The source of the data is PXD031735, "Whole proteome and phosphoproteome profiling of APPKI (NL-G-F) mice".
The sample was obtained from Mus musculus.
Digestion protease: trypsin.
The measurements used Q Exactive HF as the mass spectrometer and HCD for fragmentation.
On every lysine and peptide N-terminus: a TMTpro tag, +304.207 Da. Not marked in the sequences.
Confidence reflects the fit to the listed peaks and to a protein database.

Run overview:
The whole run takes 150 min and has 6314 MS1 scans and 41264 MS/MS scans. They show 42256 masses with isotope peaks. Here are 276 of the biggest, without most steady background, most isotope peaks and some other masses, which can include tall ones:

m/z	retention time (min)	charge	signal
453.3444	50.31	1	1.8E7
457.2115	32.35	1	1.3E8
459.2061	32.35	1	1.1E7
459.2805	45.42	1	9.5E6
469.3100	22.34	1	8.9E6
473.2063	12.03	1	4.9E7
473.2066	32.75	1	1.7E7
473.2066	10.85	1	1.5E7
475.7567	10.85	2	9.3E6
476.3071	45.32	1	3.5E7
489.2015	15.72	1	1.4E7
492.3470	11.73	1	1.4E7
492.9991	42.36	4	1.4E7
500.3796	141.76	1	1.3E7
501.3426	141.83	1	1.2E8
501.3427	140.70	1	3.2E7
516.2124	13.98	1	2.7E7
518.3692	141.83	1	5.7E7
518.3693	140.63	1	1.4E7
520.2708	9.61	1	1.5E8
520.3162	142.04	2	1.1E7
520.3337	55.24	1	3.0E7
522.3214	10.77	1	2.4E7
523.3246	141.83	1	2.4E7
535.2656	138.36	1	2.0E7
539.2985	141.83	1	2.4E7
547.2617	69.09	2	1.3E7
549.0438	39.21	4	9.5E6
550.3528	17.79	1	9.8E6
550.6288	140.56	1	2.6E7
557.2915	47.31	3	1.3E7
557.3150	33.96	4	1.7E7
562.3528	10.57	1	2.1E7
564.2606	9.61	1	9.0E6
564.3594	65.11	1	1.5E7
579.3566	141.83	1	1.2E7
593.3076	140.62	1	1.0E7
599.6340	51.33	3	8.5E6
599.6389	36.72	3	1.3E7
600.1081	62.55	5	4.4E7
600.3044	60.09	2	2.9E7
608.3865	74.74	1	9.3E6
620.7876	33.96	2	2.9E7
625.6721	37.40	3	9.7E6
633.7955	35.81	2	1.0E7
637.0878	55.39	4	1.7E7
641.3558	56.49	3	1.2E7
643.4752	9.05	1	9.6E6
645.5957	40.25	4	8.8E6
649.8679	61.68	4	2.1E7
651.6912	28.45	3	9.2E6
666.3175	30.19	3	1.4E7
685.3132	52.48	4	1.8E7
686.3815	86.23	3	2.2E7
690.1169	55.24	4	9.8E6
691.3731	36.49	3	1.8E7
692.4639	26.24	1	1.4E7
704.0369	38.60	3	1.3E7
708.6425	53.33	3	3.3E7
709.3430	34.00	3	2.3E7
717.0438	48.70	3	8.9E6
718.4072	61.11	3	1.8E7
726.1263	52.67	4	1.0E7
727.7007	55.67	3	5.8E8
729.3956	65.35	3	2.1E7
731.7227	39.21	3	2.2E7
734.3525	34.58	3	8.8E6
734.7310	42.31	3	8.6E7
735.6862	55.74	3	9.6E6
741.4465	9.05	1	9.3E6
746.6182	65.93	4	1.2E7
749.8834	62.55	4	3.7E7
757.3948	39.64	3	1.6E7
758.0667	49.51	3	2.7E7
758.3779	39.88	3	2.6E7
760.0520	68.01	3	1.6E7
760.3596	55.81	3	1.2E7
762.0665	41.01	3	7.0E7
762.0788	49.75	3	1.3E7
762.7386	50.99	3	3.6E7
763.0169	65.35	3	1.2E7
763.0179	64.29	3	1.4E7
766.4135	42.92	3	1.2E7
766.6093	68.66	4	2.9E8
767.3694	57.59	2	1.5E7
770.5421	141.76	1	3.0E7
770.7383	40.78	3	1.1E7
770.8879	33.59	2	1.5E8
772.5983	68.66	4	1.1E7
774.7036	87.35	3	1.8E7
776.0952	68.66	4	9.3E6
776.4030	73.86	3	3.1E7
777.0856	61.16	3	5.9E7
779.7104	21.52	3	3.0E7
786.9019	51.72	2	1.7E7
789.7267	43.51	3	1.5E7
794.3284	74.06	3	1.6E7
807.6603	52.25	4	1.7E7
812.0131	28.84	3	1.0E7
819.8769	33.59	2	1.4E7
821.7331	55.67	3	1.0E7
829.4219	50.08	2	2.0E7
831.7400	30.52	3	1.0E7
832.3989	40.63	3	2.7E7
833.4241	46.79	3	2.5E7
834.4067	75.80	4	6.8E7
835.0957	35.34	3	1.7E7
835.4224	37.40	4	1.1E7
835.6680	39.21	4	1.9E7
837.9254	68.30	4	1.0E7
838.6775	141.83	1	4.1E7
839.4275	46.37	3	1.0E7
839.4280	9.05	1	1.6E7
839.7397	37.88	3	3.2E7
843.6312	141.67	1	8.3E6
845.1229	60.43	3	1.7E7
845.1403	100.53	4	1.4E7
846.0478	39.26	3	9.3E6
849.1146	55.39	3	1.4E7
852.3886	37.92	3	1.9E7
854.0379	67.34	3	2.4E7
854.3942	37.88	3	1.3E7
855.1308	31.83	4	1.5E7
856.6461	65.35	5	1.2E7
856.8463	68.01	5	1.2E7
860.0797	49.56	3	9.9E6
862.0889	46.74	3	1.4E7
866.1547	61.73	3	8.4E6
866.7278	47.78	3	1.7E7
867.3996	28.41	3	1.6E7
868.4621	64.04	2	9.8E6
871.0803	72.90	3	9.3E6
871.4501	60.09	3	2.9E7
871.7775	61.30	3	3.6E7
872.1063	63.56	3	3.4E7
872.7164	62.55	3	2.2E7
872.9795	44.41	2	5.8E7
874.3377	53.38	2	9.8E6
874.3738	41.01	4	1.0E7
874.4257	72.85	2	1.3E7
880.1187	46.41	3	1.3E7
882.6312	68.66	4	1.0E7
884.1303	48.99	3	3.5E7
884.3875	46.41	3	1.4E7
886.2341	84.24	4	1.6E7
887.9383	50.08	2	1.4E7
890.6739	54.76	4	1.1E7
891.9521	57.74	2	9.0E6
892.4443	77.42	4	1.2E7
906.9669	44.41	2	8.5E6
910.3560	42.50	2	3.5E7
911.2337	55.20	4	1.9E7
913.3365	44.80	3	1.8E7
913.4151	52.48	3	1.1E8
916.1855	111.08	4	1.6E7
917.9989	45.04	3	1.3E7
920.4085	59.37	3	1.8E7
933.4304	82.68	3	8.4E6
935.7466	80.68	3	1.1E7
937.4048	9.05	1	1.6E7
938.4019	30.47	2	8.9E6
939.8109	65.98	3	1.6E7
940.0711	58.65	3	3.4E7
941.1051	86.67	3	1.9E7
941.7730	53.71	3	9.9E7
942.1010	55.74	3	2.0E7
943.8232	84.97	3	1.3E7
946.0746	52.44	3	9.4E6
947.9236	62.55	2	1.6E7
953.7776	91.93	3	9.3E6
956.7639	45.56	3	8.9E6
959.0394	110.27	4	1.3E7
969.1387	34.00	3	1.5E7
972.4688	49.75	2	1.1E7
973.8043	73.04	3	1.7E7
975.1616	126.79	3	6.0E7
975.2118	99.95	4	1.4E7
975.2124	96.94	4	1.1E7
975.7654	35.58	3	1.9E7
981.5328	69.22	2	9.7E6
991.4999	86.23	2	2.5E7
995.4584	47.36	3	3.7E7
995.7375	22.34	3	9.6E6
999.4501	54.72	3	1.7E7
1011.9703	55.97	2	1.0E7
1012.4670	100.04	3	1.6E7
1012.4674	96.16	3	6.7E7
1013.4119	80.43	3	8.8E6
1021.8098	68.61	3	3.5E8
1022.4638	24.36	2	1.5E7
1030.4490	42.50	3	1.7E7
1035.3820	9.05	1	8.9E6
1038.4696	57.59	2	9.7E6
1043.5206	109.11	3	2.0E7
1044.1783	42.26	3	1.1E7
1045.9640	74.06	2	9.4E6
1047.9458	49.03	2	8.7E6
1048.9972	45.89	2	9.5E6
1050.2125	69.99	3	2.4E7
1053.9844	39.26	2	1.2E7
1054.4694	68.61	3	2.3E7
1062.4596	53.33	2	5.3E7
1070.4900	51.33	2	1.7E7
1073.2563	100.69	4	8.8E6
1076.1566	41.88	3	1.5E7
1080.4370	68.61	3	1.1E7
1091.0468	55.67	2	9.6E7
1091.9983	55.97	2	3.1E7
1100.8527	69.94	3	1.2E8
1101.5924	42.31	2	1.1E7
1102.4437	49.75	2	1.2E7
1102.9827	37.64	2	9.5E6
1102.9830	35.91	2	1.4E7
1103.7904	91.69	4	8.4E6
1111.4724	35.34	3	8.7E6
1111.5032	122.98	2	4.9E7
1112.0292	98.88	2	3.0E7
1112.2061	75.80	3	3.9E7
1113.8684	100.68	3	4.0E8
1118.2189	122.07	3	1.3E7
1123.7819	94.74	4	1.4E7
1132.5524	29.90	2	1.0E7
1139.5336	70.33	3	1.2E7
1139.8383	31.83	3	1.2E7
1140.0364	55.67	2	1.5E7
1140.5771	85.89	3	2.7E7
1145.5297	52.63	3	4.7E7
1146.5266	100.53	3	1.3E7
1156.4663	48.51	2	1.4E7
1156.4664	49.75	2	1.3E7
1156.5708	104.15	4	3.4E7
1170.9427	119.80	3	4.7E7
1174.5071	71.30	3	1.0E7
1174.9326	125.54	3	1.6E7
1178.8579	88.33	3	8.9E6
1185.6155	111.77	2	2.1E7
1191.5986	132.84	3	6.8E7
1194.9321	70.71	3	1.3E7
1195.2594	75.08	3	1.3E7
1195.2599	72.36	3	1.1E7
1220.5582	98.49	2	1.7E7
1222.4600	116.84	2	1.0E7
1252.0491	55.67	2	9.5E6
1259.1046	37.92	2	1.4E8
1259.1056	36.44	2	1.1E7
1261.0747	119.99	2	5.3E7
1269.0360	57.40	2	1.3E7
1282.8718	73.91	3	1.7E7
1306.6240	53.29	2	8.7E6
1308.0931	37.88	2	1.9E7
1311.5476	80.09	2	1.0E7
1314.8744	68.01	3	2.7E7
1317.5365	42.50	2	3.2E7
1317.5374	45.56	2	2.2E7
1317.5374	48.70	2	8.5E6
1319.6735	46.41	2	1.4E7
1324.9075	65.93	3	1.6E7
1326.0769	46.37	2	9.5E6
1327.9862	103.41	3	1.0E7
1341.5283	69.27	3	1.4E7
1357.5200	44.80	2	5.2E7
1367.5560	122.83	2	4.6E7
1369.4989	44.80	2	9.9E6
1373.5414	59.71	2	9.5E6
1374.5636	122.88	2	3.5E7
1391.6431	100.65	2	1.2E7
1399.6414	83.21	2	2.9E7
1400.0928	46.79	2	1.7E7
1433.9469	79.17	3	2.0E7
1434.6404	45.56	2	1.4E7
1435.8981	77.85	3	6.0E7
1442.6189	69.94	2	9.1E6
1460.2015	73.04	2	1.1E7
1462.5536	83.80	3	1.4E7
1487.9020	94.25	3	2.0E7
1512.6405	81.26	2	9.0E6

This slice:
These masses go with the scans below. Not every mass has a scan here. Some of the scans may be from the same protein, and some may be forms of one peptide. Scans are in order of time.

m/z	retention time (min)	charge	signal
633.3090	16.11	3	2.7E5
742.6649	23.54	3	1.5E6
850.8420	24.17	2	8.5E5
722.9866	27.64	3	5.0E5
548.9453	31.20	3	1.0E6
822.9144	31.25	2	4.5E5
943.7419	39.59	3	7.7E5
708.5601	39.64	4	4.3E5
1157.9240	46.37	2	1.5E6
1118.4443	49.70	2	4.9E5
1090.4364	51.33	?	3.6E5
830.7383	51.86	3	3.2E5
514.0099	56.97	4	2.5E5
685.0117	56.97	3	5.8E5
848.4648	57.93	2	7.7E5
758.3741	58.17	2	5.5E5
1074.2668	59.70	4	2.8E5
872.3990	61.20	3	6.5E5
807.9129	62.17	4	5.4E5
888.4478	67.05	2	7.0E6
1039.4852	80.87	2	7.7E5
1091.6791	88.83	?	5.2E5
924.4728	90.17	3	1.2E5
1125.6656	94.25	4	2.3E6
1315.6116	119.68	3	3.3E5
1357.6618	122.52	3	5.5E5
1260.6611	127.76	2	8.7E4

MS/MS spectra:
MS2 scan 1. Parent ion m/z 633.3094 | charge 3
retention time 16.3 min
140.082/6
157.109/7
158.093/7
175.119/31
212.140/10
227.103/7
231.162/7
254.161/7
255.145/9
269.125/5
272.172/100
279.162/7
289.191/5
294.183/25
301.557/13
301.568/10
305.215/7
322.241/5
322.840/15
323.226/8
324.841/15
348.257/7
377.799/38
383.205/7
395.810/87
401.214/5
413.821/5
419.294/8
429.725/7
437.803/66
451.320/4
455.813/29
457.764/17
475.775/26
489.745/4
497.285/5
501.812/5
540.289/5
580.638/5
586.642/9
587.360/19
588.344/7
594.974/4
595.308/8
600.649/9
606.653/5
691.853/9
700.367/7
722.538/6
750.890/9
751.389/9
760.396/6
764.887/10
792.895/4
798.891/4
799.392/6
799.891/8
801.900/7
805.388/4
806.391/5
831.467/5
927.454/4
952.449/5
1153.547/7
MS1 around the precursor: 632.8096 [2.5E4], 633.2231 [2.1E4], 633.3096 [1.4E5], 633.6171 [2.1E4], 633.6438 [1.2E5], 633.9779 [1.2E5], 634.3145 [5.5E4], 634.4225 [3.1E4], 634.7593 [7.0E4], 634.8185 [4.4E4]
Ranking: {"RGS(ph)PEEATEREPR": "90%", "RGSPEEAT(ph)EREPR": "10%"}
Protein: Voltage-dependent N-type calcium channel subunit alpha-1B (Cacna1b, O55017)
Assigned peaks, taking the likeliest candidate: 272.172 [y2+] | 175.119 [y1+] | 294.183 [b3-H3PO4++] | 587.360 [b3-H3PO4+] | 764.887 [b11-H3PO4++] | 255.145 [y2-NH3+] | 600.649 [prec-H3PO4+++] | 279.162 [y4++] | 157.109 [y1-H2O+] | 305.215 [tag ion] | 383.205 [y3-H2O+] | 700.367 [b10-H3PO4++] | 158.093 [y1-NH3+] | 231.162 [b1++] | 254.161 [y2-H2O+] | 429.725 [y7++] | 401.214 [y3+] | 540.289 [y4-NH3+]

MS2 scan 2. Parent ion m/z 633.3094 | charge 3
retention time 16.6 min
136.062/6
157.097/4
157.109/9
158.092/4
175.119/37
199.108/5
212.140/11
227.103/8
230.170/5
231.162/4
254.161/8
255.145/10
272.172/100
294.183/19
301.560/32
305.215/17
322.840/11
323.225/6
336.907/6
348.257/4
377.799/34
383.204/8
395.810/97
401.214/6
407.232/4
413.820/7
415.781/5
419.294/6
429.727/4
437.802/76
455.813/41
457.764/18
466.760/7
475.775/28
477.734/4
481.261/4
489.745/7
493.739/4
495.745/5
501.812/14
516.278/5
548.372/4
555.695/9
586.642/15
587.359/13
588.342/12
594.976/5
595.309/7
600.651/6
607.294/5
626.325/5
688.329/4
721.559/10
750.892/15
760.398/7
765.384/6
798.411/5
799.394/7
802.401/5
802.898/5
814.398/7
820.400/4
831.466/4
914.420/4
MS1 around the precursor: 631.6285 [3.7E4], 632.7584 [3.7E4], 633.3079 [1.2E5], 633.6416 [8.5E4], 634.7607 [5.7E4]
The same precursor as scan 1 and at about the same time. Shared peaks include scan 1's b1++, y1+, y2+, y3+ and y7++.
Ranking: {"RGS(ph)PEEATEREPR": "95%"}
Protein: Voltage-dependent N-type calcium channel subunit alpha-1B (Cacna1b, O55017)
Assigned peaks: 272.172 [y2+] | 175.119 [y1+] | 294.183 [b3-H3PO4++] | 305.215 [tag ion] | 587.359 [b3-H3PO4+] | 255.145 [y2-NH3+] | 157.109 [y1-H2O+] | 383.204 [y3-H2O+] | 254.161 [y2-H2O+] | 600.651 [prec-H3PO4+++] | 401.214 [y3+] | 607.294 [y10++] | 407.232 [b5-H3PO4++] | 158.092 [y1-NH3+] | 231.162 [b1++] | 429.727 [y7++]

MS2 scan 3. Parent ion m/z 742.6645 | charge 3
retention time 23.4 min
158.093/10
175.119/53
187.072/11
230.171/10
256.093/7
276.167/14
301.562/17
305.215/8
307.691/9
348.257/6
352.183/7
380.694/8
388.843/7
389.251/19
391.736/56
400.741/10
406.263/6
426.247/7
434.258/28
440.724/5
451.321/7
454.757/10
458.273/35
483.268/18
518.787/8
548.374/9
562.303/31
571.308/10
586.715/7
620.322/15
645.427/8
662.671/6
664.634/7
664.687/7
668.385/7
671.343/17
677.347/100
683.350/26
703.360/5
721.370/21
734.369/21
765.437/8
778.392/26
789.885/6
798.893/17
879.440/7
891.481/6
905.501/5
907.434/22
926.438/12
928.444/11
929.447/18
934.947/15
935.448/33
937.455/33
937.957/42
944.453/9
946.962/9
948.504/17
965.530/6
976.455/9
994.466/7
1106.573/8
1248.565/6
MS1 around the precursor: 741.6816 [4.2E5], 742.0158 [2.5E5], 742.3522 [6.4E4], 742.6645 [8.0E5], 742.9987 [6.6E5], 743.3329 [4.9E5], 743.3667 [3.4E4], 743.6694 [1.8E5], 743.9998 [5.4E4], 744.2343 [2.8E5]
Ranking: {"EEGTGESAGGS(ph)PARS(ph)LTR": "95%"}
Protein: Syntaphilin (Snph, Q80U23)
Assigned peaks: 391.736 [y7-H3PO4++] | 175.119 [y1+] | 458.273 [y4-H3PO4+] | 434.258 [b1+] | 778.392 [b5+] | 907.434 [b6+] | 721.370 [b4+] | 389.251 [y3+] | 620.322 [b3+] | 276.167 [y2+] | 158.093 [y1-NH3+] | 976.455 [b7-H2O+] | 307.691 [y5-H3PO4++] | 305.215 [tag ion] | 994.466 [b7+] | 879.440 [a6+] | 1248.565 [b11-H3PO4+] | 406.263 [a1+] | 703.360 [b4-H2O+] | 440.724 [y7++]

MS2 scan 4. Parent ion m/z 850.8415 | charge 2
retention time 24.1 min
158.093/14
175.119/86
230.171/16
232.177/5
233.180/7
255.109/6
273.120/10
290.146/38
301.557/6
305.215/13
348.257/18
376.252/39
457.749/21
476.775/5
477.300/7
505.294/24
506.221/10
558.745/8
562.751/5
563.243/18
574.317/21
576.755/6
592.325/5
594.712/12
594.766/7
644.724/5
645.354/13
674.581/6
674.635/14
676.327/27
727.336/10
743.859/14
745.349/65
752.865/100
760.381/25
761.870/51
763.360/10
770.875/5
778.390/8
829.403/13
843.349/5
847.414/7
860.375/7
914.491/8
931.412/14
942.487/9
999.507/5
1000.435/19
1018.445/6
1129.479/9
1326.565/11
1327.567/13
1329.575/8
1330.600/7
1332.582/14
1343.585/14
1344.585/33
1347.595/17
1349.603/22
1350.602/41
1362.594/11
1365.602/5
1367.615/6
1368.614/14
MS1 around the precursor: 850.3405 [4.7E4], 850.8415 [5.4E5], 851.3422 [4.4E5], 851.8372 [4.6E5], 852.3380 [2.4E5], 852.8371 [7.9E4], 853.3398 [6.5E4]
Ranking: {"AES(ph)ADS(ph)LGSEDR": "99%"}
Protein: Anillin (Anln, Q8K298)
Assigned peaks: 175.119 [y1+] | 745.349 [y7-H3PO4+] | 376.252 [b1+] | 290.146 [y2+] | 676.327 [y6+] | 760.381 [b5-H3PO4+] | 505.294 [b2+] | 574.317 [b3-H3PO4+] | 348.257 [a1+] | 563.243 [y5+] | 158.093 [y1-NH3+] | 931.412 [y9-H3PO4+] | 645.354 [b4-H3PO4+] | 305.215 [tag ion] | 273.120 [y2-NH3+] | 506.221 [y4+] | 860.375 [y8-H3PO4+] | 477.300 [a2+]

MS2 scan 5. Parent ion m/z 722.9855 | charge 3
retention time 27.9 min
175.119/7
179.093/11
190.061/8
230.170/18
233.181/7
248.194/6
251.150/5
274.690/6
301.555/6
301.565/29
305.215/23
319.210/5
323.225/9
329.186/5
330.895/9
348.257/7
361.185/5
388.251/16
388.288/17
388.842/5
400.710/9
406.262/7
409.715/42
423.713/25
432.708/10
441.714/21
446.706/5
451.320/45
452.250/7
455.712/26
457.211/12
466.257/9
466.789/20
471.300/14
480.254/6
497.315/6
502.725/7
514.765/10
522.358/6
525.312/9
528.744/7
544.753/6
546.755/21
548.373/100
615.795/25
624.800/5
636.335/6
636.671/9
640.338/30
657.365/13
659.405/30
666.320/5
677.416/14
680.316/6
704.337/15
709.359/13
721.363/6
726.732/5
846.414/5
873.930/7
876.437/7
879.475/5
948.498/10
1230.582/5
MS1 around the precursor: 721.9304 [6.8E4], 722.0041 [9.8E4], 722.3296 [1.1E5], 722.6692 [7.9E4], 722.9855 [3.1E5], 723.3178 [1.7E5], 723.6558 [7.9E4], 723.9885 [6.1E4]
Ranking: {"M(ox)HDS(ph)HLS(ph)SDEPK": "95%"}
Protein: Excitatory amino acid transporter 2 (Slc1a2, P43006)
Assigned peaks: 548.373 [y2+] | 451.320 [y1+] | 659.405 [y3-H2O+] | 640.338 [b3-CH4SO+] | 455.712 [b5-H3PO4++] | 305.215 [tag ion] | 704.337 [b3+] | 677.416 [y3+] | 948.498 [y6-H3PO4+] | 525.312 [b2-CH4SO+] | 452.250 [b1+] | 274.690 [y2++] | 879.475 [y5+]

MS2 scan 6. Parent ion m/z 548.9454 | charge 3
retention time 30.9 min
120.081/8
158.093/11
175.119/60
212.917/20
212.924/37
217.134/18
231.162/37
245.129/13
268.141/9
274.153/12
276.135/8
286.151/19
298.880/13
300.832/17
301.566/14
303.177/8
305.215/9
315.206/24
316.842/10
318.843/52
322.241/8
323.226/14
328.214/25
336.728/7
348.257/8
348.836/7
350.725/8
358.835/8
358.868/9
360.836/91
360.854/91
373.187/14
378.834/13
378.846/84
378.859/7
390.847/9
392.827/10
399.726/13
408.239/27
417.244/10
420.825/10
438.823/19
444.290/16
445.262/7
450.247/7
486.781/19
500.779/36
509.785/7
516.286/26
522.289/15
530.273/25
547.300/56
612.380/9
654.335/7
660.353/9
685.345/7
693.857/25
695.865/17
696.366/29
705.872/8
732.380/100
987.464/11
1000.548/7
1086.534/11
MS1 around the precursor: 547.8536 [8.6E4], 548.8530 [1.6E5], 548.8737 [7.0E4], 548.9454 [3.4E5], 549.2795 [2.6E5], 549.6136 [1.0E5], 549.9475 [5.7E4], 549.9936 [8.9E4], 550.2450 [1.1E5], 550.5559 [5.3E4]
Ranking: {"RVS(ph)ADGQPFQR": "99%"}
Protein: E3 ubiquitin-protein ligase MIB2 (Mib2, Q8R516)
Assigned peaks: 732.380 [y6+] | 175.119 [y1+] | 547.300 [y4+] | 231.162 [b1++] | 500.779 [b7-H3PO4++] | 408.239 [b5-H3PO4++] | 516.286 [prec-H3PO4+++] | 530.273 [y4-NH3+] | 315.206 [b3-H3PO4++] | 286.151 [y2-NH3+] | 373.187 [internal-QPF] | 274.153 [y4++] | 1086.534 [y10-H3PO4+] | 158.093 [y1-NH3+] | 987.464 [y9-H3PO4+] | 305.215 [tag ion] | 303.177 [y2+] | 350.725 [b4-H3PO4++] | 120.081 [immonium F] | 450.247 [y3+] | 1000.548 [b7-H3PO4+]

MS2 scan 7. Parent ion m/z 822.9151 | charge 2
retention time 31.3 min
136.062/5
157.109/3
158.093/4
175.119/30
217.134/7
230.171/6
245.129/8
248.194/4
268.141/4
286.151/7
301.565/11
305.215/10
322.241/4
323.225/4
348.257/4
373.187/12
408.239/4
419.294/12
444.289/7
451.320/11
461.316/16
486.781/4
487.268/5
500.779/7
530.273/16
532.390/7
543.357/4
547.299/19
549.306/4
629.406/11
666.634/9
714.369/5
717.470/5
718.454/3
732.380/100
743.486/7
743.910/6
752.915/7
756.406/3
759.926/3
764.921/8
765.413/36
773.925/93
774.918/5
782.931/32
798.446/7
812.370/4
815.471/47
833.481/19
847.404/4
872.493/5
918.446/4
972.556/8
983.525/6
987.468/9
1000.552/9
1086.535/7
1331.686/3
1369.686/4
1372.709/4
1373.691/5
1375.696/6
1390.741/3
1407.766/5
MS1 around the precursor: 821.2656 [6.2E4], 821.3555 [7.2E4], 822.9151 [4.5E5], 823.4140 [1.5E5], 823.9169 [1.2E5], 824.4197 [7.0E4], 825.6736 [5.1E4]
The same neutral mass as scan 6, at another charge and at about the same time. The peaks in common include that scan's y1+, y4+ and y6+.
Ranking: {"RVS(ph)ADGQPFQR": "99%"}
Protein: E3 ubiquitin-protein ligase MIB2 (Mib2, Q8R516)
Assigned peaks: 732.380 [y6+] | 773.925 [prec-H3PO4++] | 815.471 [b5-H3PO4+] | 175.119 [y1+] | 547.299 [y4+] | 461.316 [b1+] | 530.273 [y4-NH3+] | 373.187 [internal-QPF] | 629.406 [b3-H3PO4+] | 305.215 [tag ion] | 1000.552 [b7-H3PO4+] | 987.468 [y9-H3PO4+] | 245.129 [internal-PF] | 1086.535 [y10-H3PO4+] | 532.390 [a2+] | 500.779 [b7-H3PO4++] | 286.151 [y2-NH3+] | 217.134 [internal-PF-CO] | 872.493 [b6-H3PO4+] | 549.306 [b8-H3PO4++] | 918.446 [y8+] | 543.357 [b2-NH3+] | 847.404 [y7+] | 408.239 [b5-H3PO4++] | 158.093 [y1-NH3+] | 157.109 [y1-H2O+]

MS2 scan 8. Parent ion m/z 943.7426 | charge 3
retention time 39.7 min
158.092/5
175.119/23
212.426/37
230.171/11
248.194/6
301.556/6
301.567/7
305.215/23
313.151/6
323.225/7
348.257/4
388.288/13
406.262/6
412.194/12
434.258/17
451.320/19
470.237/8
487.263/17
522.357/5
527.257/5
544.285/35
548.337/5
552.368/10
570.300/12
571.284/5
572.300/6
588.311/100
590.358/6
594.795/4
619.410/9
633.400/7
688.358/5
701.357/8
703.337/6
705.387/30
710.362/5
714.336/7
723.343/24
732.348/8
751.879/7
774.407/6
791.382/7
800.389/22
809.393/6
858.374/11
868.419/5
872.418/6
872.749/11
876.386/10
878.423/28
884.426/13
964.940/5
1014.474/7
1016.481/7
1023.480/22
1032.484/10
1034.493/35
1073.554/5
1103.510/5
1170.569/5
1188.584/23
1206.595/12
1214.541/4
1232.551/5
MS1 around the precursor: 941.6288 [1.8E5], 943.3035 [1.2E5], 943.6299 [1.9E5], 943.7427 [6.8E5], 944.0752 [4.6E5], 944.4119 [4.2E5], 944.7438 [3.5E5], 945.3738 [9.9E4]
Ranking: {"ERDS(ph)GLEDGRES(ph)PSFDTPSQR": "70%", "ERDS(ph)GLEDGRESPS(ph)FDTPSQR": "25%"}
Protein: Sodium-driven chloride bicarbonate exchanger (Slc4a10, Q5DTL9)
Assigned peaks, taking the likeliest candidate: 588.311 [y5+] | 1034.493 [y9+] | 705.387 [b3+] | 723.343 [y13-H3PO4++] | 1188.584 [b8-H3PO4+] | 305.215 [tag ion] | 175.119 [y1+] | 434.258 [b1+] | 487.263 [y4+] | 570.300 [y5-H2O+] | 470.237 [y4-NH3+] | 701.357 [b10-H3PO4++] | 1016.481 [y9-H2O+] | 774.407 [b4-H3PO4+] | 590.358 [b2+] | 406.262 [a1+] | 703.337 [y6+] | 313.151 [internal-PSQ] | 1073.554 [b7-H3PO4+] | 688.358 [b3-NH3+] | 1103.510 [y10-H3PO4+] | 1232.551 [y11-H3PO4+] | 158.092 [y1-NH3+] | 571.284 [y5-NH3+] | 594.795 [b8-H3PO4++]

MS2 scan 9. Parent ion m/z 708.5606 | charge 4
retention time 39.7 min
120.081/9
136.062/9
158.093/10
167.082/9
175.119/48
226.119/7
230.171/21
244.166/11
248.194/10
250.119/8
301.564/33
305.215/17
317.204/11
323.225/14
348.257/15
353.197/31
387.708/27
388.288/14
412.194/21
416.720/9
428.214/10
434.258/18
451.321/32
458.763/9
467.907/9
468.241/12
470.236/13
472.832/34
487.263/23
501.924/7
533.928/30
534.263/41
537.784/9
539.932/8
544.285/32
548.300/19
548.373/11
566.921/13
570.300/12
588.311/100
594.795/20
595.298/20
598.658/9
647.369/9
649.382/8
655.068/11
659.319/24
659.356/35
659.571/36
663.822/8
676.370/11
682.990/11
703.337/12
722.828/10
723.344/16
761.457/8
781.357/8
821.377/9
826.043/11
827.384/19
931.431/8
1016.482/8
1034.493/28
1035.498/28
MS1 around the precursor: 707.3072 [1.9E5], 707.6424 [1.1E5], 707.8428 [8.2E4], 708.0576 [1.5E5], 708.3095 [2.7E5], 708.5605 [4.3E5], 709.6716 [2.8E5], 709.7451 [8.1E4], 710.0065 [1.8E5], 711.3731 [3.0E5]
Ranking: {"ERDS(ph)GLEDGRES(ph)PSFDTPSQR selected as M+2": "90%"}
Protein: Sodium-driven chloride bicarbonate exchanger (Slc4a10, Q5DTL9)
Assigned peaks: 588.311 [y5+] | 175.119 [y1+] | 353.197 [b3++] | 1035.498 [y9+ 13C] | 1034.493 [y9+] | 387.708 [b4-H3PO4++] | 487.263 [y4+] | 595.298 [b8-H3PO4++ 13C] | 594.795 [b8-H3PO4++] | 434.258 [b1+] | 305.215 [tag ion] | 723.344 [y13-H3PO4++] | 470.236 [y4-NH3+] | 703.337 [y6+] | 570.300 [y5-H2O+] | 158.093 [y1-NH3+] | 120.081 [immonium F] | 1016.482 [y9-H2O+]

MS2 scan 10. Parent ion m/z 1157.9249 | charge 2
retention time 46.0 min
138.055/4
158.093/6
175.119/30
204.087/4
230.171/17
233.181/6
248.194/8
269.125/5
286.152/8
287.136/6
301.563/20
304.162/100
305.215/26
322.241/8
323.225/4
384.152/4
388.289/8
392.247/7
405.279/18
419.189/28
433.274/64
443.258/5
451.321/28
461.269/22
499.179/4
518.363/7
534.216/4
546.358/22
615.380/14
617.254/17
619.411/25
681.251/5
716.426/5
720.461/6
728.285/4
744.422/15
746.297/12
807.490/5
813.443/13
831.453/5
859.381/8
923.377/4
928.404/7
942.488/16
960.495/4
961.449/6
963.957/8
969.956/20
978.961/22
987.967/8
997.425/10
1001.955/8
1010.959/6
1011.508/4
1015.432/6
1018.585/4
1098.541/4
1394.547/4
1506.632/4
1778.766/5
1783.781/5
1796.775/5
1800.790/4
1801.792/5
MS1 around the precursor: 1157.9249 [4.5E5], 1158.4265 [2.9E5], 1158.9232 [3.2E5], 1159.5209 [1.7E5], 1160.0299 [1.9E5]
Ranking: {"QLS(ph)ESES(ph)S(ph)LEM(ox)DDER": "85%", "QLSES(ph)ES(ph)S(ph)LEM(ox)DDER": "10%"}
Protein: Coiled-coil domain-containing protein 6 (Ccdc6, D3YZP9)
Assigned peaks, taking the likeliest candidate: 304.162 [y2+] | 433.274 [b1+] | 175.119 [y1+] | 419.189 [y3+] | 305.215 [tag ion] | 546.358 [b2+] | 405.279 [a1+] | 617.254 [y5-CH4SO+] | 744.422 [b4-H3PO4+] | 615.380 [b3-H3PO4+] | 746.297 [y6-CH4SO+] | 286.152 [y2-H2O+] | 859.381 [y7-CH4SO+] | 518.363 [a2+] | 287.136 [y2-NH3+] | 158.093 [y1-NH3+] | 831.453 [b5-H3PO4+] | 681.251 [y5+] | 534.216 [y4+] | 923.377 [y7+] | 960.495 [b6-H3PO4+]

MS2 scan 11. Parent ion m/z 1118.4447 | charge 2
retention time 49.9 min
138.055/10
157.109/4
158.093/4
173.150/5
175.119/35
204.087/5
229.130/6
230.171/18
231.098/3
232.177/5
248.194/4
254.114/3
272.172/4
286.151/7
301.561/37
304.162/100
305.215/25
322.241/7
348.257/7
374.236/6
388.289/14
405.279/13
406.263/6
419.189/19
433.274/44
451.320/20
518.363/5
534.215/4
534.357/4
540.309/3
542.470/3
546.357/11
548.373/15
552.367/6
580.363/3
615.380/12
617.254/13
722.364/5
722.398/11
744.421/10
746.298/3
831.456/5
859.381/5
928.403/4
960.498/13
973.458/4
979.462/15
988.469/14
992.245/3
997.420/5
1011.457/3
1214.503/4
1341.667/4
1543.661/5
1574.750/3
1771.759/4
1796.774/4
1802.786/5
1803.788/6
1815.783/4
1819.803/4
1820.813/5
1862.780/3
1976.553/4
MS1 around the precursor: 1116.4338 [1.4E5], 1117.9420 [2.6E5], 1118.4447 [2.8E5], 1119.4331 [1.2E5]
Ranking: {"QLS(ph)ESESS(ph)LEM(ox)DDER selected as M+1": "45%", "QLS(ph)ESES(ph)SLEM(ox)DDER selected as M+1": "45%"}
Protein: Coiled-coil domain-containing protein 6 (Ccdc6, D3YZP9)
Assigned peaks, taking the likeliest candidate: 304.162 [y2+] | 433.274 [b1+] | 175.119 [y1+] | 305.215 [tag ion] | 419.189 [y3+] | 405.279 [a1+] | 617.254 [y5-CH4SO+] | 960.498 [b6-H3PO4+] | 615.380 [b3-H3PO4+] | 546.357 [b2+] | 744.421 [b4-H3PO4+] | 286.151 [y2-H2O+] | 859.381 [y7-CH4SO+] | 831.456 [b5-H3PO4+] | 518.363 [a2+] | 534.215 [y4+] | 158.093 [y1-NH3+] | 157.109 [y1-H2O+] | 746.298 [y6-CH4SO+]

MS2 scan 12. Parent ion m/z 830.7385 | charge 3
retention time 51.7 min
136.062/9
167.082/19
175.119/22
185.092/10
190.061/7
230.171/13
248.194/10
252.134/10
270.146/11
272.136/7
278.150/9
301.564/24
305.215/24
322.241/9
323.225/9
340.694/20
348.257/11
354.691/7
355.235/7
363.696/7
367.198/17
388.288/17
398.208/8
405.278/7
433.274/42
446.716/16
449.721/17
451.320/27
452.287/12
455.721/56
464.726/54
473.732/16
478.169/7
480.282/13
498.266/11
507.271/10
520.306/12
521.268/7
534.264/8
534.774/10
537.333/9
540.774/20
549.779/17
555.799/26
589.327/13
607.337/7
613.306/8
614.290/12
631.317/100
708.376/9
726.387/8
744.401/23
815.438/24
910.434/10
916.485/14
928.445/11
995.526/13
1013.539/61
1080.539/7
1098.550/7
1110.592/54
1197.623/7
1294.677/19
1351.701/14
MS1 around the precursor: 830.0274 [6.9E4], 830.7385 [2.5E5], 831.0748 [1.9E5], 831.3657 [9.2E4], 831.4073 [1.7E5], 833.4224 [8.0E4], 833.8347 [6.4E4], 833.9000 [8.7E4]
Ranking: {"QSS(ph)HSDLGPSPPTALPSSANR": "90%", "QSSHS(ph)DLGPSPPTALPSSANR": "5%"}
Protein: Cortactin-binding protein 2 (Cttnbp2, B9EJA2)
Assigned peaks, taking the likeliest candidate: 631.317 [y6+] | 1013.539 [y10+] | 464.726 [b6-H3PO4++] | 1110.592 [y11+] | 433.274 [b1+] | 555.799 [y11++] | 305.215 [tag ion] | 815.438 [y8+] | 744.401 [y7+] | 175.119 [y1+] | 1294.677 [y13+] | 167.082 [internal-PS-H2O] | 549.779 [b8-H3PO4++] | 367.198 [internal-PPTA] | 1351.701 [y14+] | 916.485 [y9+] | 480.282 [internal-PPTAL] | 995.526 [y10-H2O+] | 589.327 [b3-H3PO4+] | 614.290 [y6-NH3+] | 520.306 [b2+] | 498.266 [y10-H2O++] | 928.445 [b6-H3PO4+] | 270.146 [internal-PTA] | 252.134 [internal-PTA-H2O] | 507.271 [y10++] | 185.092 [internal-PS] | 613.306 [y6-H2O+] | 726.387 [b4-H3PO4+] | 534.264 [y5+] | 1197.623 [y12+] | 272.136 [y2-NH3+] | 521.268 [b7-H3PO4++] | 363.696 [b4-H3PO4++] | 1098.550 [b8-H3PO4+] | 405.278 [a1+]

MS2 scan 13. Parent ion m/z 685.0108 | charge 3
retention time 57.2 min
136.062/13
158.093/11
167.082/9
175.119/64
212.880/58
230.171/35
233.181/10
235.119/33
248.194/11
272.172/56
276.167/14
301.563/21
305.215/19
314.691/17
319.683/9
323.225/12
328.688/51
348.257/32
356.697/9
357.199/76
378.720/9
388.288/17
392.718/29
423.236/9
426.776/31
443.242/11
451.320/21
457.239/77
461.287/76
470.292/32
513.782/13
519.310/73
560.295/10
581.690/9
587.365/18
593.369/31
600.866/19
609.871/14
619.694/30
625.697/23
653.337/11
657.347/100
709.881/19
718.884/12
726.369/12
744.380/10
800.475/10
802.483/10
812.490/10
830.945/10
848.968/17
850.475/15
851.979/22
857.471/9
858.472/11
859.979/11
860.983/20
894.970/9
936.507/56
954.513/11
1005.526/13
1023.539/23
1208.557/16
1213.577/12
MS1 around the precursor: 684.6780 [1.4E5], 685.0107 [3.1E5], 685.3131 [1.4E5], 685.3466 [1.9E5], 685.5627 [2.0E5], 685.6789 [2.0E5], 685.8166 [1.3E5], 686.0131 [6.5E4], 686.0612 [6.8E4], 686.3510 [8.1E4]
Ranking: {"KDS(ph)PIS(ph)PHFTR": "99%"}
Protein: Lipopolysaccharide-responsive and beige-like anchor protein (Lrba, Q9ESE1)
Assigned peaks: 657.347 [y5+] | 461.287 [b3-H3PO4++] | 175.119 [y1+] | 936.507 [y8-H3PO4+] | 426.776 [b2++] | 305.215 [tag ion] | 276.167 [y2+] | 726.369 [y6-H3PO4+] | 158.093 [y1-NH3+] | 560.295 [y4+] | 423.236 [y3+]

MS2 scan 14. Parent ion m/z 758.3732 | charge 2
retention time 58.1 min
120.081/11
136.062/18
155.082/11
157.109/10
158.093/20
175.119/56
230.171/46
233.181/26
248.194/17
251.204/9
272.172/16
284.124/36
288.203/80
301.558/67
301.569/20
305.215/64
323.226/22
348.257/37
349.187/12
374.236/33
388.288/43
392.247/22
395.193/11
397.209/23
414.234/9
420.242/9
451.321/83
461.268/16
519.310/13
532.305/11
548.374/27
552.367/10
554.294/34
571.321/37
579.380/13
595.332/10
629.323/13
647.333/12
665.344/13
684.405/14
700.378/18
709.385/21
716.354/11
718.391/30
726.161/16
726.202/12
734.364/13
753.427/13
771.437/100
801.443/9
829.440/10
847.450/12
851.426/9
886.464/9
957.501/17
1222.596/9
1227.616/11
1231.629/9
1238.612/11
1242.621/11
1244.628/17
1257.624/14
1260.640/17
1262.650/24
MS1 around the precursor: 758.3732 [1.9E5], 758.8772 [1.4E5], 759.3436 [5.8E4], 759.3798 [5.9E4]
Ranking: {"SS(ph)ADSLPGELR": "95%"}
Protein: Nuclear receptor coactivator 5 (Ncoa5, B7ZC24)
Assigned peaks: 771.437 [y7+] | 288.203 [y2+] | 305.215 [tag ion] | 175.119 [y1+] | 571.321 [y5+] | 284.124 [internal-PGE] | 554.294 [y5-NH3+] | 397.209 [internal-LPGE] | 392.247 [b1+] | 709.385 [prec-H3PO4++] | 158.093 [y1-NH3+] | 957.501 [y9+] | 461.268 [b2-H3PO4+] | 684.405 [y6+] | 753.427 [y7-H2O+] | 734.364 [b5-H3PO4+] | 647.333 [b4-H3PO4+] | 847.450 [b6-H3PO4+] | 532.305 [b3-H3PO4+] | 157.109 [y1-H2O+] | 886.464 [y8+]

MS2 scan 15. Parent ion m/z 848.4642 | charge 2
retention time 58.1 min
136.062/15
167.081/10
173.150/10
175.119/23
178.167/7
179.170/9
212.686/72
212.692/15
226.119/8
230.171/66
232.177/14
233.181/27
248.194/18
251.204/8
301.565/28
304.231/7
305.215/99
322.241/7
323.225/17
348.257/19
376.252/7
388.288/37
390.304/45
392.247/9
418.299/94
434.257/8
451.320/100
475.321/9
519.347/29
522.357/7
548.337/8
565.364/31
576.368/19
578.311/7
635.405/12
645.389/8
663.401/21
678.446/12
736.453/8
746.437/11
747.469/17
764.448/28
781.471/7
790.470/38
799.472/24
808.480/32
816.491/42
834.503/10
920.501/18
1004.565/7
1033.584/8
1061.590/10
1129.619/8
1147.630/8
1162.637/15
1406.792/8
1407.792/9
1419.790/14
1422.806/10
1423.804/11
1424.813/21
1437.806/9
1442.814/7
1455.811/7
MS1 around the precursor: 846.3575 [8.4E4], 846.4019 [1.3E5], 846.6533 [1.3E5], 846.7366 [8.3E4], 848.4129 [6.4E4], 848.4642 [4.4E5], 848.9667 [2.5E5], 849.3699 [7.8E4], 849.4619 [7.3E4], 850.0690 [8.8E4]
Ranking: {"LTGSTSS(ph)LNK": "90%", "LTGSTS(ph)SLNK": "10%"}
Protein: Exocyst complex component 1 (Exoc1, Q8R3S6)
Assigned peaks, taking the likeliest candidate: 451.320 [y1+] | 305.215 [tag ion] | 418.299 [b1+] | 390.304 [a1+] | 565.364 [y2+] | 519.347 [b2+] | 764.448 [b5+] | 799.472 [prec-H3PO4++] | 663.401 [b4+] | 576.368 [b3+] | 920.501 [b7-H3PO4+] | 747.469 [y4-H3PO4+] | 678.446 [y3+] | 635.405 [a4+] | 746.437 [b5-H2O+] | 834.503 [y5-H3PO4+] | 736.453 [a5+] | 1033.584 [b8-H3PO4+] | 1147.630 [b9-H3PO4+] | 645.389 [b4-H2O+] | 548.337 [y2-NH3+]

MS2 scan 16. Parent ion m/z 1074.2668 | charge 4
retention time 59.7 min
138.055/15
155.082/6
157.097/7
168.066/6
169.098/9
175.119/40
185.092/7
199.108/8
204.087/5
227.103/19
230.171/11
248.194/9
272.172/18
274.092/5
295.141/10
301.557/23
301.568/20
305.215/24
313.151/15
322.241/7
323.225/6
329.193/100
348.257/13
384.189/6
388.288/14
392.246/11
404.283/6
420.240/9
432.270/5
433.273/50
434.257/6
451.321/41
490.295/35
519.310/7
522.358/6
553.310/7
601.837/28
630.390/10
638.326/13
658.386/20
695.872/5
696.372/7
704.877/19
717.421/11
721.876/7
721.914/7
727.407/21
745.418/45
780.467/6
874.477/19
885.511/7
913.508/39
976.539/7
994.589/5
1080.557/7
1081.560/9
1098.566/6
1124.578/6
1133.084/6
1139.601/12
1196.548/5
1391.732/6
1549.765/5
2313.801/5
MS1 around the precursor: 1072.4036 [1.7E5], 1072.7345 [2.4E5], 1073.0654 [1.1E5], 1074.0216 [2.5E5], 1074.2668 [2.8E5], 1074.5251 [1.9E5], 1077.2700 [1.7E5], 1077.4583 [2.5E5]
Ranking: {"QGPASPAPEPSQAPAPPS(ph)PTRPAPDHS(ph)PPLTRPPDGPR selected as M+2": "50%", "QGPASPAPEPS(ph)QAPAPPSPTRPAPDHS(ph)PPLTRPPDGPR selected as M+2": "20%", "QGPASPAPEPSQAPAPPSPT(ph)RPAPDHS(ph)PPLTRPPDGPR selected as M+2": "10%"}
Protein: Nitric oxide synthase 3 (Nos3, P70313)
Assigned peaks, taking the likeliest candidate: 329.193 [y3+] | 433.273 [b1+] | 745.418 [b5+] | 175.119 [y1+] | 913.508 [b7+] | 490.295 [b2+] | 601.837 [y11++] | 305.215 [tag ion] | 727.407 [b5-H2O+] | 658.386 [b4+] | 227.103 [internal-PE] | 704.877 [y13-H3PO4++] | 272.172 [y2+] | 313.151 [internal-PSQ] | 638.326 [y6+] | 1139.601 [b9+] | 717.421 [a5+] | 295.141 [internal-PSQ-H2O] | 630.390 [a4+] | 169.098 [internal-PA] | 199.108 [internal-PT] | 885.511 [a7+] | 157.097 [internal-SP-CO] | 185.092 [internal-SP] | 553.310 [y10++] | 155.082 [internal-GP] | 384.189 [internal-PSQA]

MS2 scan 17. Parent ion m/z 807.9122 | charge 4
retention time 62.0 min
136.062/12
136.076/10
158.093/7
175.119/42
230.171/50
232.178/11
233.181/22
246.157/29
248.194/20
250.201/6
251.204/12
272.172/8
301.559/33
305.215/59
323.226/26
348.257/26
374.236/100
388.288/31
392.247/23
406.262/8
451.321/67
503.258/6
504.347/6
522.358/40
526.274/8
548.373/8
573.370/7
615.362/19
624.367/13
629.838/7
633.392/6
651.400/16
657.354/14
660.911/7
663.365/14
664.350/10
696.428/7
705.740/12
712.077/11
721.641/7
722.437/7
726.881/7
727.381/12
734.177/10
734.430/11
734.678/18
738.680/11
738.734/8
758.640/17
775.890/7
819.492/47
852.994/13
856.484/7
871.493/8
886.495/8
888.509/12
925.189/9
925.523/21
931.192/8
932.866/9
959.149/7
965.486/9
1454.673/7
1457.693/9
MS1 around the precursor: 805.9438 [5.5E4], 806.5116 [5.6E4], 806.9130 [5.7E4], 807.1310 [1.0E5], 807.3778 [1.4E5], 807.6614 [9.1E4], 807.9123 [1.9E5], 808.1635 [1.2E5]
Ranking: none found

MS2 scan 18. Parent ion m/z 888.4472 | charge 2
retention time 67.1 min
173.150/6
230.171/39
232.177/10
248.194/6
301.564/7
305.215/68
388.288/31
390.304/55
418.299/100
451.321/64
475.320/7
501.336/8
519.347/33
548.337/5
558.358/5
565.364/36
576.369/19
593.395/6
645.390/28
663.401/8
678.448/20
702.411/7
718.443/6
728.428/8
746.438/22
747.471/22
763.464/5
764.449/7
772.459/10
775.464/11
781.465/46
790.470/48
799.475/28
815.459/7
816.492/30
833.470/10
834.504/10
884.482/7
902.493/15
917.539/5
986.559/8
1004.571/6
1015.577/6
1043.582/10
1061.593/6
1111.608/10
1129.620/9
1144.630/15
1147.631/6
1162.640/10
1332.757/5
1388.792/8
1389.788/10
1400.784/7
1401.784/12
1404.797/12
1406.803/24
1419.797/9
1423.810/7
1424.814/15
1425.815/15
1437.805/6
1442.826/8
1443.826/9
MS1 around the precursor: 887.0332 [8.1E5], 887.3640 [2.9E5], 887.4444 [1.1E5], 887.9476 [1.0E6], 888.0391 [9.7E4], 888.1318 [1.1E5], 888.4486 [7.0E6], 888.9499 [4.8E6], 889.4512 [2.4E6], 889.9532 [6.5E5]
Compared with scan 15, the neutral mass is about 79.97 Da heavier. Shared peaks include that scan's b1+, b2+, b3+, b4+, b5+, y1+, y2+ and y3+.
Ranking: {"LTGSTS(ph)S(ph)LNK": "50%", "LTGST(ph)SS(ph)LNK": "40%", "LTGS(ph)TSS(ph)LNK": "5%"}
Protein: Exocyst complex component 1 (Exoc1, Q8R3S6)
Assigned peaks, taking the likeliest candidate: 418.299 [b1+] | 305.215 [tag ion] | 451.321 [y1+] | 390.304 [a1+] | 565.364 [y2+] | 519.347 [b2+] | 645.390 [b4-H2O+] | 747.471 [y4-H3PO4+] | 746.438 [b5-H2O+] | 678.448 [y3+] | 576.369 [b3+] | 833.470 [b6-H3PO4+] | 501.336 [b2-H2O+] | 663.401 [b4+] | 764.449 [b5+] | 548.337 [y2-NH3+] | 558.358 [b3-H2O+]

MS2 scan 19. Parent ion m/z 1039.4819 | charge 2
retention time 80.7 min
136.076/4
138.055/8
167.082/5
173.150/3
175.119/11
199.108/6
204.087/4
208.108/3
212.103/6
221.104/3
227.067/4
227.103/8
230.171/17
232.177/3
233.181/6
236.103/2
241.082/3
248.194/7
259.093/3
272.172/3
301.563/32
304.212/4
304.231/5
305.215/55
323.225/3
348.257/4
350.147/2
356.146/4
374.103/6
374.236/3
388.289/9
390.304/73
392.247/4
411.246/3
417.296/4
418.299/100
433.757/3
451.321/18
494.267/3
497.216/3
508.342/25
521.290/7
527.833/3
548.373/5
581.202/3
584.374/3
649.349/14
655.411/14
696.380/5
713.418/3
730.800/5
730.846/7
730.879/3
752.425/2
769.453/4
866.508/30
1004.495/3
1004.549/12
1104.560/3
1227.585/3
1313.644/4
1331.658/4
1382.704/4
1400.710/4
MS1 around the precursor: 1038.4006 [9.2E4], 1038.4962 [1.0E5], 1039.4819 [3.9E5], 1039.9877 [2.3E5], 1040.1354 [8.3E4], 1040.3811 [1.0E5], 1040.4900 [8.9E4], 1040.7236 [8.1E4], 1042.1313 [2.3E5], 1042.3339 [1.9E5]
Ranking: {"IPS(ph)EM(ox)SS(ph)PNFGK": "70%", "IPS(ph)EM(ox)S(ph)SPNFGK": "20%", "IPSEM(ox)S(ph)S(ph)PNFGK": "5%"}
Protein: Sodium-dependent neutral amino acid transporter B(0)AT2 (Slc6a15, Q8BG16)
Assigned peaks, taking the likeliest candidate: 418.299 [b1+] | 390.304 [a1+] | 305.215 [tag ion] | 866.508 [y5+] | 508.342 [y2+] | 451.321 [y1+] | 655.411 [y3+] | 212.103 [internal-PN] | 769.453 [y4+] | 584.374 [b3-H3PO4+] | 713.418 [b4-H3PO4+] | 752.425 [y4-NH3+]

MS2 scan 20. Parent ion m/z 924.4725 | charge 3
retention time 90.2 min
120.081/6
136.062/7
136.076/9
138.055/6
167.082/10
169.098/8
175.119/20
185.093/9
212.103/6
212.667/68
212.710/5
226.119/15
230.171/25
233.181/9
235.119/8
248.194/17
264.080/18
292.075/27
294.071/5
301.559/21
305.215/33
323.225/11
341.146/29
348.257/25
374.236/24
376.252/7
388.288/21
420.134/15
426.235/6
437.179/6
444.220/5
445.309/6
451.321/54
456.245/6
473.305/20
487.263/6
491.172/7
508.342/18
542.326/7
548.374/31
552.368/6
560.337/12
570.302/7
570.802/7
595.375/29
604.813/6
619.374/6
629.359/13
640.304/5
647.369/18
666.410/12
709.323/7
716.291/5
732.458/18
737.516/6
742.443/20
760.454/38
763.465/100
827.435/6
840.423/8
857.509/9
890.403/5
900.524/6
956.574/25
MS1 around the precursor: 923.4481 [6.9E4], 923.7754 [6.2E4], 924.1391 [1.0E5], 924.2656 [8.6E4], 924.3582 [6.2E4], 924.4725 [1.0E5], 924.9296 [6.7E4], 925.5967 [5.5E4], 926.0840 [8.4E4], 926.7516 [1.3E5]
Ranking: {"S(ph)VSSIPVPQDIM(ox)DTHPASGK selected as M+1": "95%"}
Protein: Autophagy-related protein 16-1 (Atg16l1, Q8C0J2)
Assigned peaks: 763.465 [y5+] | 451.321 [y1+] | 760.454 [b5-H3PO4+] | 305.215 [tag ion] | 341.146 [internal-PQD] | 595.375 [y3+] | 956.574 [b7-H3PO4+] | 473.305 [b2-H3PO4+] | 508.342 [y2+] | 647.369 [b4-H3PO4+] | 666.410 [y4+] | 560.337 [b3-H3PO4+] | 857.509 [b6-H3PO4+] | 840.423 [b5-H2O+] | 900.524 [y6+] | 716.291 [internal-PQDIM(ox)D] | 640.304 [b3-H2O+] | 444.220 [a1+]

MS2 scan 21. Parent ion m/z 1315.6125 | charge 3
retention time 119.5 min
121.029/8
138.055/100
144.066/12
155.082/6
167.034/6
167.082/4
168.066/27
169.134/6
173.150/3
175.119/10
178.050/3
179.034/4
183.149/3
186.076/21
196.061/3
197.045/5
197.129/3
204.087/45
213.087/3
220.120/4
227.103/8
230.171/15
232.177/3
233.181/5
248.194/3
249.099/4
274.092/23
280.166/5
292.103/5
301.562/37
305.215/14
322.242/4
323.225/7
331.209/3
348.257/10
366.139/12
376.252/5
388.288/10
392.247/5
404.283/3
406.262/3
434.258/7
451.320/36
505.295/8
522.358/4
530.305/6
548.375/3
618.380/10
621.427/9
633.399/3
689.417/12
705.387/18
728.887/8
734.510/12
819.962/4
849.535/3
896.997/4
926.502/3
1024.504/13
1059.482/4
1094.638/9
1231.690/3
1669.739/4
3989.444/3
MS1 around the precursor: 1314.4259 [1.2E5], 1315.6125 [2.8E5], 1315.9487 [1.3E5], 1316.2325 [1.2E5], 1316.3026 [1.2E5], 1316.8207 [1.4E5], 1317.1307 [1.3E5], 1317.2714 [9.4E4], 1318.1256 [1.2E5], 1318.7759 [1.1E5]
Ranking: {"REDGFDFS(ph)NEADSSIPGS(ph)PIQHGSTDLGIK": "60%", "REDGFDFSNEADS(ph)SIPGS(ph)PIQHGSTDLGIK": "15%", "REDGFDFSNEADSS(ph)IPGS(ph)PIQHGSTDLGIK": "10%"}
Protein: Isoform 2 of Hyccin 2 (Hycc2, Q8C729-2)
Assigned peaks, taking the likeliest candidate: 451.320 [y1+] | 705.387 [b3+] | 305.215 [tag ion] | 1024.504 [b6+] | 734.510 [y4+] | 621.427 [y3+] | 1094.638 [y8+] | 1669.739 [b12-H3PO4+] | 819.962 [y13-H3PO4++] | 896.997 [y15-H3PO4++] | 1231.690 [y9+] | 849.535 [y5+]

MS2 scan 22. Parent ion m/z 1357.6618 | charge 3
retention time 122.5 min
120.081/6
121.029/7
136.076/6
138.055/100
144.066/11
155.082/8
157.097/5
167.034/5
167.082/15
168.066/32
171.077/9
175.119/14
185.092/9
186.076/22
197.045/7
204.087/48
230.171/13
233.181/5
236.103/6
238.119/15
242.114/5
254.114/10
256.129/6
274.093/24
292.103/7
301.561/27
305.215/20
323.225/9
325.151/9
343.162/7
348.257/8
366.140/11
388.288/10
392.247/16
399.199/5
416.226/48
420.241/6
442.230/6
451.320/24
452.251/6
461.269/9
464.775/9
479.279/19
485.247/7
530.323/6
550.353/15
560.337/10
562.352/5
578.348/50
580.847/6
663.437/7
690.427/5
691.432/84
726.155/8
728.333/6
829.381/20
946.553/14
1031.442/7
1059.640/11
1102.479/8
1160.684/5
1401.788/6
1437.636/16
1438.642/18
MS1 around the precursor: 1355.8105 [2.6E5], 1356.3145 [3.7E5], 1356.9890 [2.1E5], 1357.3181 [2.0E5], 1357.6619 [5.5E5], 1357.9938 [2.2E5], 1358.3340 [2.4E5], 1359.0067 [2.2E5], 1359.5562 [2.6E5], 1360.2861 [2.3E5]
Ranking: {"SSVLPSALTTSAPSSAVSVVSSVDPTHASDTGGES(ph)PGSR selected as M+2": "90%"}
Protein: Lipopolysaccharide-responsive and beige-like anchor protein (Lrba, Q9ESE1)
Assigned peaks: 691.432 [b4+] | 578.348 [b3+] | 416.226 [y4+] | 829.381 [y9-H3PO4+] | 305.215 [tag ion] | 479.279 [b2+] | 1438.642 [y15-H3PO4+ 13C] | 1437.636 [y15-H3PO4+] | 392.247 [b1+] | 238.119 [internal-PSA-H2O] | 550.353 [a3+] | 946.553 [b7+] | 175.119 [y1+] | 1059.640 [b8+] | 560.337 [b3-H2O+] | 461.269 [b2-H2O+] | 1102.479 [y12-H3PO4+] | 1031.442 [y11-H3PO4+] | 343.162 [internal-SAPS] | 485.247 [y5-H3PO4+] | 663.437 [a4+] | 728.333 [y8-H3PO4+] | 256.129 [internal-PSA] | 1401.788 [b12-H2O+] | 442.230 [internal-PSSAV] | 1160.684 [b9+] | 242.114 [internal-PGS] | 399.199 [y4-NH3+]

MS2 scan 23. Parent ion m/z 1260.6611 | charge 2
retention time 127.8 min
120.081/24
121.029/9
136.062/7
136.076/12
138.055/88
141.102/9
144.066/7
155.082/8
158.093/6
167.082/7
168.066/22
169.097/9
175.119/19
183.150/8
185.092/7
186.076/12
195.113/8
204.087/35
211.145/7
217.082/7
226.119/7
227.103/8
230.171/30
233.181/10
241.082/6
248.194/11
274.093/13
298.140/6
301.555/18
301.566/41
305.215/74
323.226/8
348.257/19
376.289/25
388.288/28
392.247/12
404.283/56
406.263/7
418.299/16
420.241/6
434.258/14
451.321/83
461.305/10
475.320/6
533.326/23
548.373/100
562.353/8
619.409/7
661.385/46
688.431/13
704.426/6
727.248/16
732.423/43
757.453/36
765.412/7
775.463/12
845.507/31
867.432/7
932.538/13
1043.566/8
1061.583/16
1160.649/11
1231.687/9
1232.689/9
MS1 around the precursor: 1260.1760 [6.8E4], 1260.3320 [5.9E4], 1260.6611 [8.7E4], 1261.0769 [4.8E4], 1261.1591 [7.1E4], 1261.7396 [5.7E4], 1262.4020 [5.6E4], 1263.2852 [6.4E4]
Ranking: {"VEQALSEVASSLQSS(ph)APK selected as M+1": "75%", "VEQALSEVASSLQS(ph)SAPK selected as M+1": "10%"}
Protein: Tetratricopeptide repeat protein 7B (Ttc7b, E9Q6P5)
Assigned peaks, taking the likeliest candidate: 548.373 [y2+] | 451.321 [y1+] | 305.215 [tag ion] | 404.283 [b1+] | 661.385 [b3+] | 732.423 [b4+] | 845.507 [b5+] | 376.289 [a1+] | 533.326 [b2+] | 1061.583 [b7+] | 688.431 [y4-H3PO4+] | 932.538 [b6+] | 775.463 [y5-H3PO4+] | 1160.649 [b8+] | 1232.689 [b9+ 13C] | 1231.687 [b9+] | 1043.566 [b7-H2O+] | 619.409 [y3+] | 704.426 [a4+]

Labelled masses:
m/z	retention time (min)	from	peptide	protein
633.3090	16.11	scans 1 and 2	RGS(ph)PEEATEREPR	Cacna1b
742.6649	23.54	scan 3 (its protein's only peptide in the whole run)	EEGTGESAGGS(ph)PARS(ph)LTR	Snph (rests on one peptide)
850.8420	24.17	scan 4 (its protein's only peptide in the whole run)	AES(ph)ADS(ph)LGSEDR	Anln (rests on one peptide)
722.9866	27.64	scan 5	M(ox)HDS(ph)HLS(ph)SDEPK	Slc1a2
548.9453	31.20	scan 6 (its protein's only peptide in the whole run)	RVS(ph)ADGQPFQR	Mib2 (rests on one peptide)
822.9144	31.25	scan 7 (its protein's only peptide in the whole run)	RVS(ph)ADGQPFQR	Mib2 (rests on one peptide)
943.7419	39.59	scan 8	ERDS(ph)GLEDGRES(ph)PSFDTPSQR (site uncertain)	Slc4a10
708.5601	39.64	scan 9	ERDS(ph)GLEDGRES(ph)PSFDTPSQR selected as M+2	Slc4a10
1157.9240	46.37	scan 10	QLS(ph)ESES(ph)S(ph)LEM(ox)DDER (site uncertain)	Ccdc6
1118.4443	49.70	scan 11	QLS(ph)ESESS(ph)LEM(ox)DDER selected as M+1 (site uncertain)	Ccdc6
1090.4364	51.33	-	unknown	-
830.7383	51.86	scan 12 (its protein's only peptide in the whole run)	QSS(ph)HSDLGPSPPTALPSSANR (site uncertain)	Cttnbp2 (rests on one peptide)
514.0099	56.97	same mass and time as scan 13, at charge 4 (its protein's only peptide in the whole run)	KDS(ph)PIS(ph)PHFTR	Lrba (rests on one peptide)
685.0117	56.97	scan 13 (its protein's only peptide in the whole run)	KDS(ph)PIS(ph)PHFTR	Lrba (rests on one peptide)
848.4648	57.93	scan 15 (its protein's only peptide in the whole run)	LTGSTSS(ph)LNK (site uncertain)	Exoc1 (rests on one peptide)
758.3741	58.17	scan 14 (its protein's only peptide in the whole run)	SS(ph)ADSLPGELR	Ncoa5 (rests on one peptide)
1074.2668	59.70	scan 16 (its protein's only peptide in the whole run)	QGPASPAPEPSQAPAPPS(ph)PTRPAPDHS(ph)PPLTRPPDGPR selected as M+2 (site uncertain)	Nos3 (rests on one peptide)
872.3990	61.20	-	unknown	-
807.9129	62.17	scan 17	unknown	-
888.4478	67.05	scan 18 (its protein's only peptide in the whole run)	LTGSTS(ph)S(ph)LNK (site uncertain)	Exoc1 (rests on one peptide)
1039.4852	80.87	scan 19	IPS(ph)EM(ox)SS(ph)PNFGK (site uncertain)	Slc6a15
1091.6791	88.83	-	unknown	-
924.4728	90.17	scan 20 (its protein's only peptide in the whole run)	S(ph)VSSIPVPQDIM(ox)DTHPASGK selected as M+1	Atg16l1 (rests on one peptide)
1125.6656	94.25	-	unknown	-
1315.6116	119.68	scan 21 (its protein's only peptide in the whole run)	REDGFDFS(ph)NEADSSIPGS(ph)PIQHGSTDLGIK (site uncertain)	Hycc2 (rests on one peptide)
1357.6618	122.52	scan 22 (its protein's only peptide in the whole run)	SSVLPSALTTSAPSSAVSVVSSVDPTHASDTGGES(ph)PGSR selected as M+2	Lrba (rests on one peptide)
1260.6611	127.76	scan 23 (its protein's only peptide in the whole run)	VEQALSEVASSLQSS(ph)APK selected as M+1 (site uncertain)	Ttc7b (rests on one peptide)

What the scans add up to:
- Scans 13 and 22: 2 peptides of Lipopolysaccharide-responsive and beige-like anchor protein (Lrba, Q9ESE1). These scans cover residues 977-987 and 1736-1774 of its 2856 residues.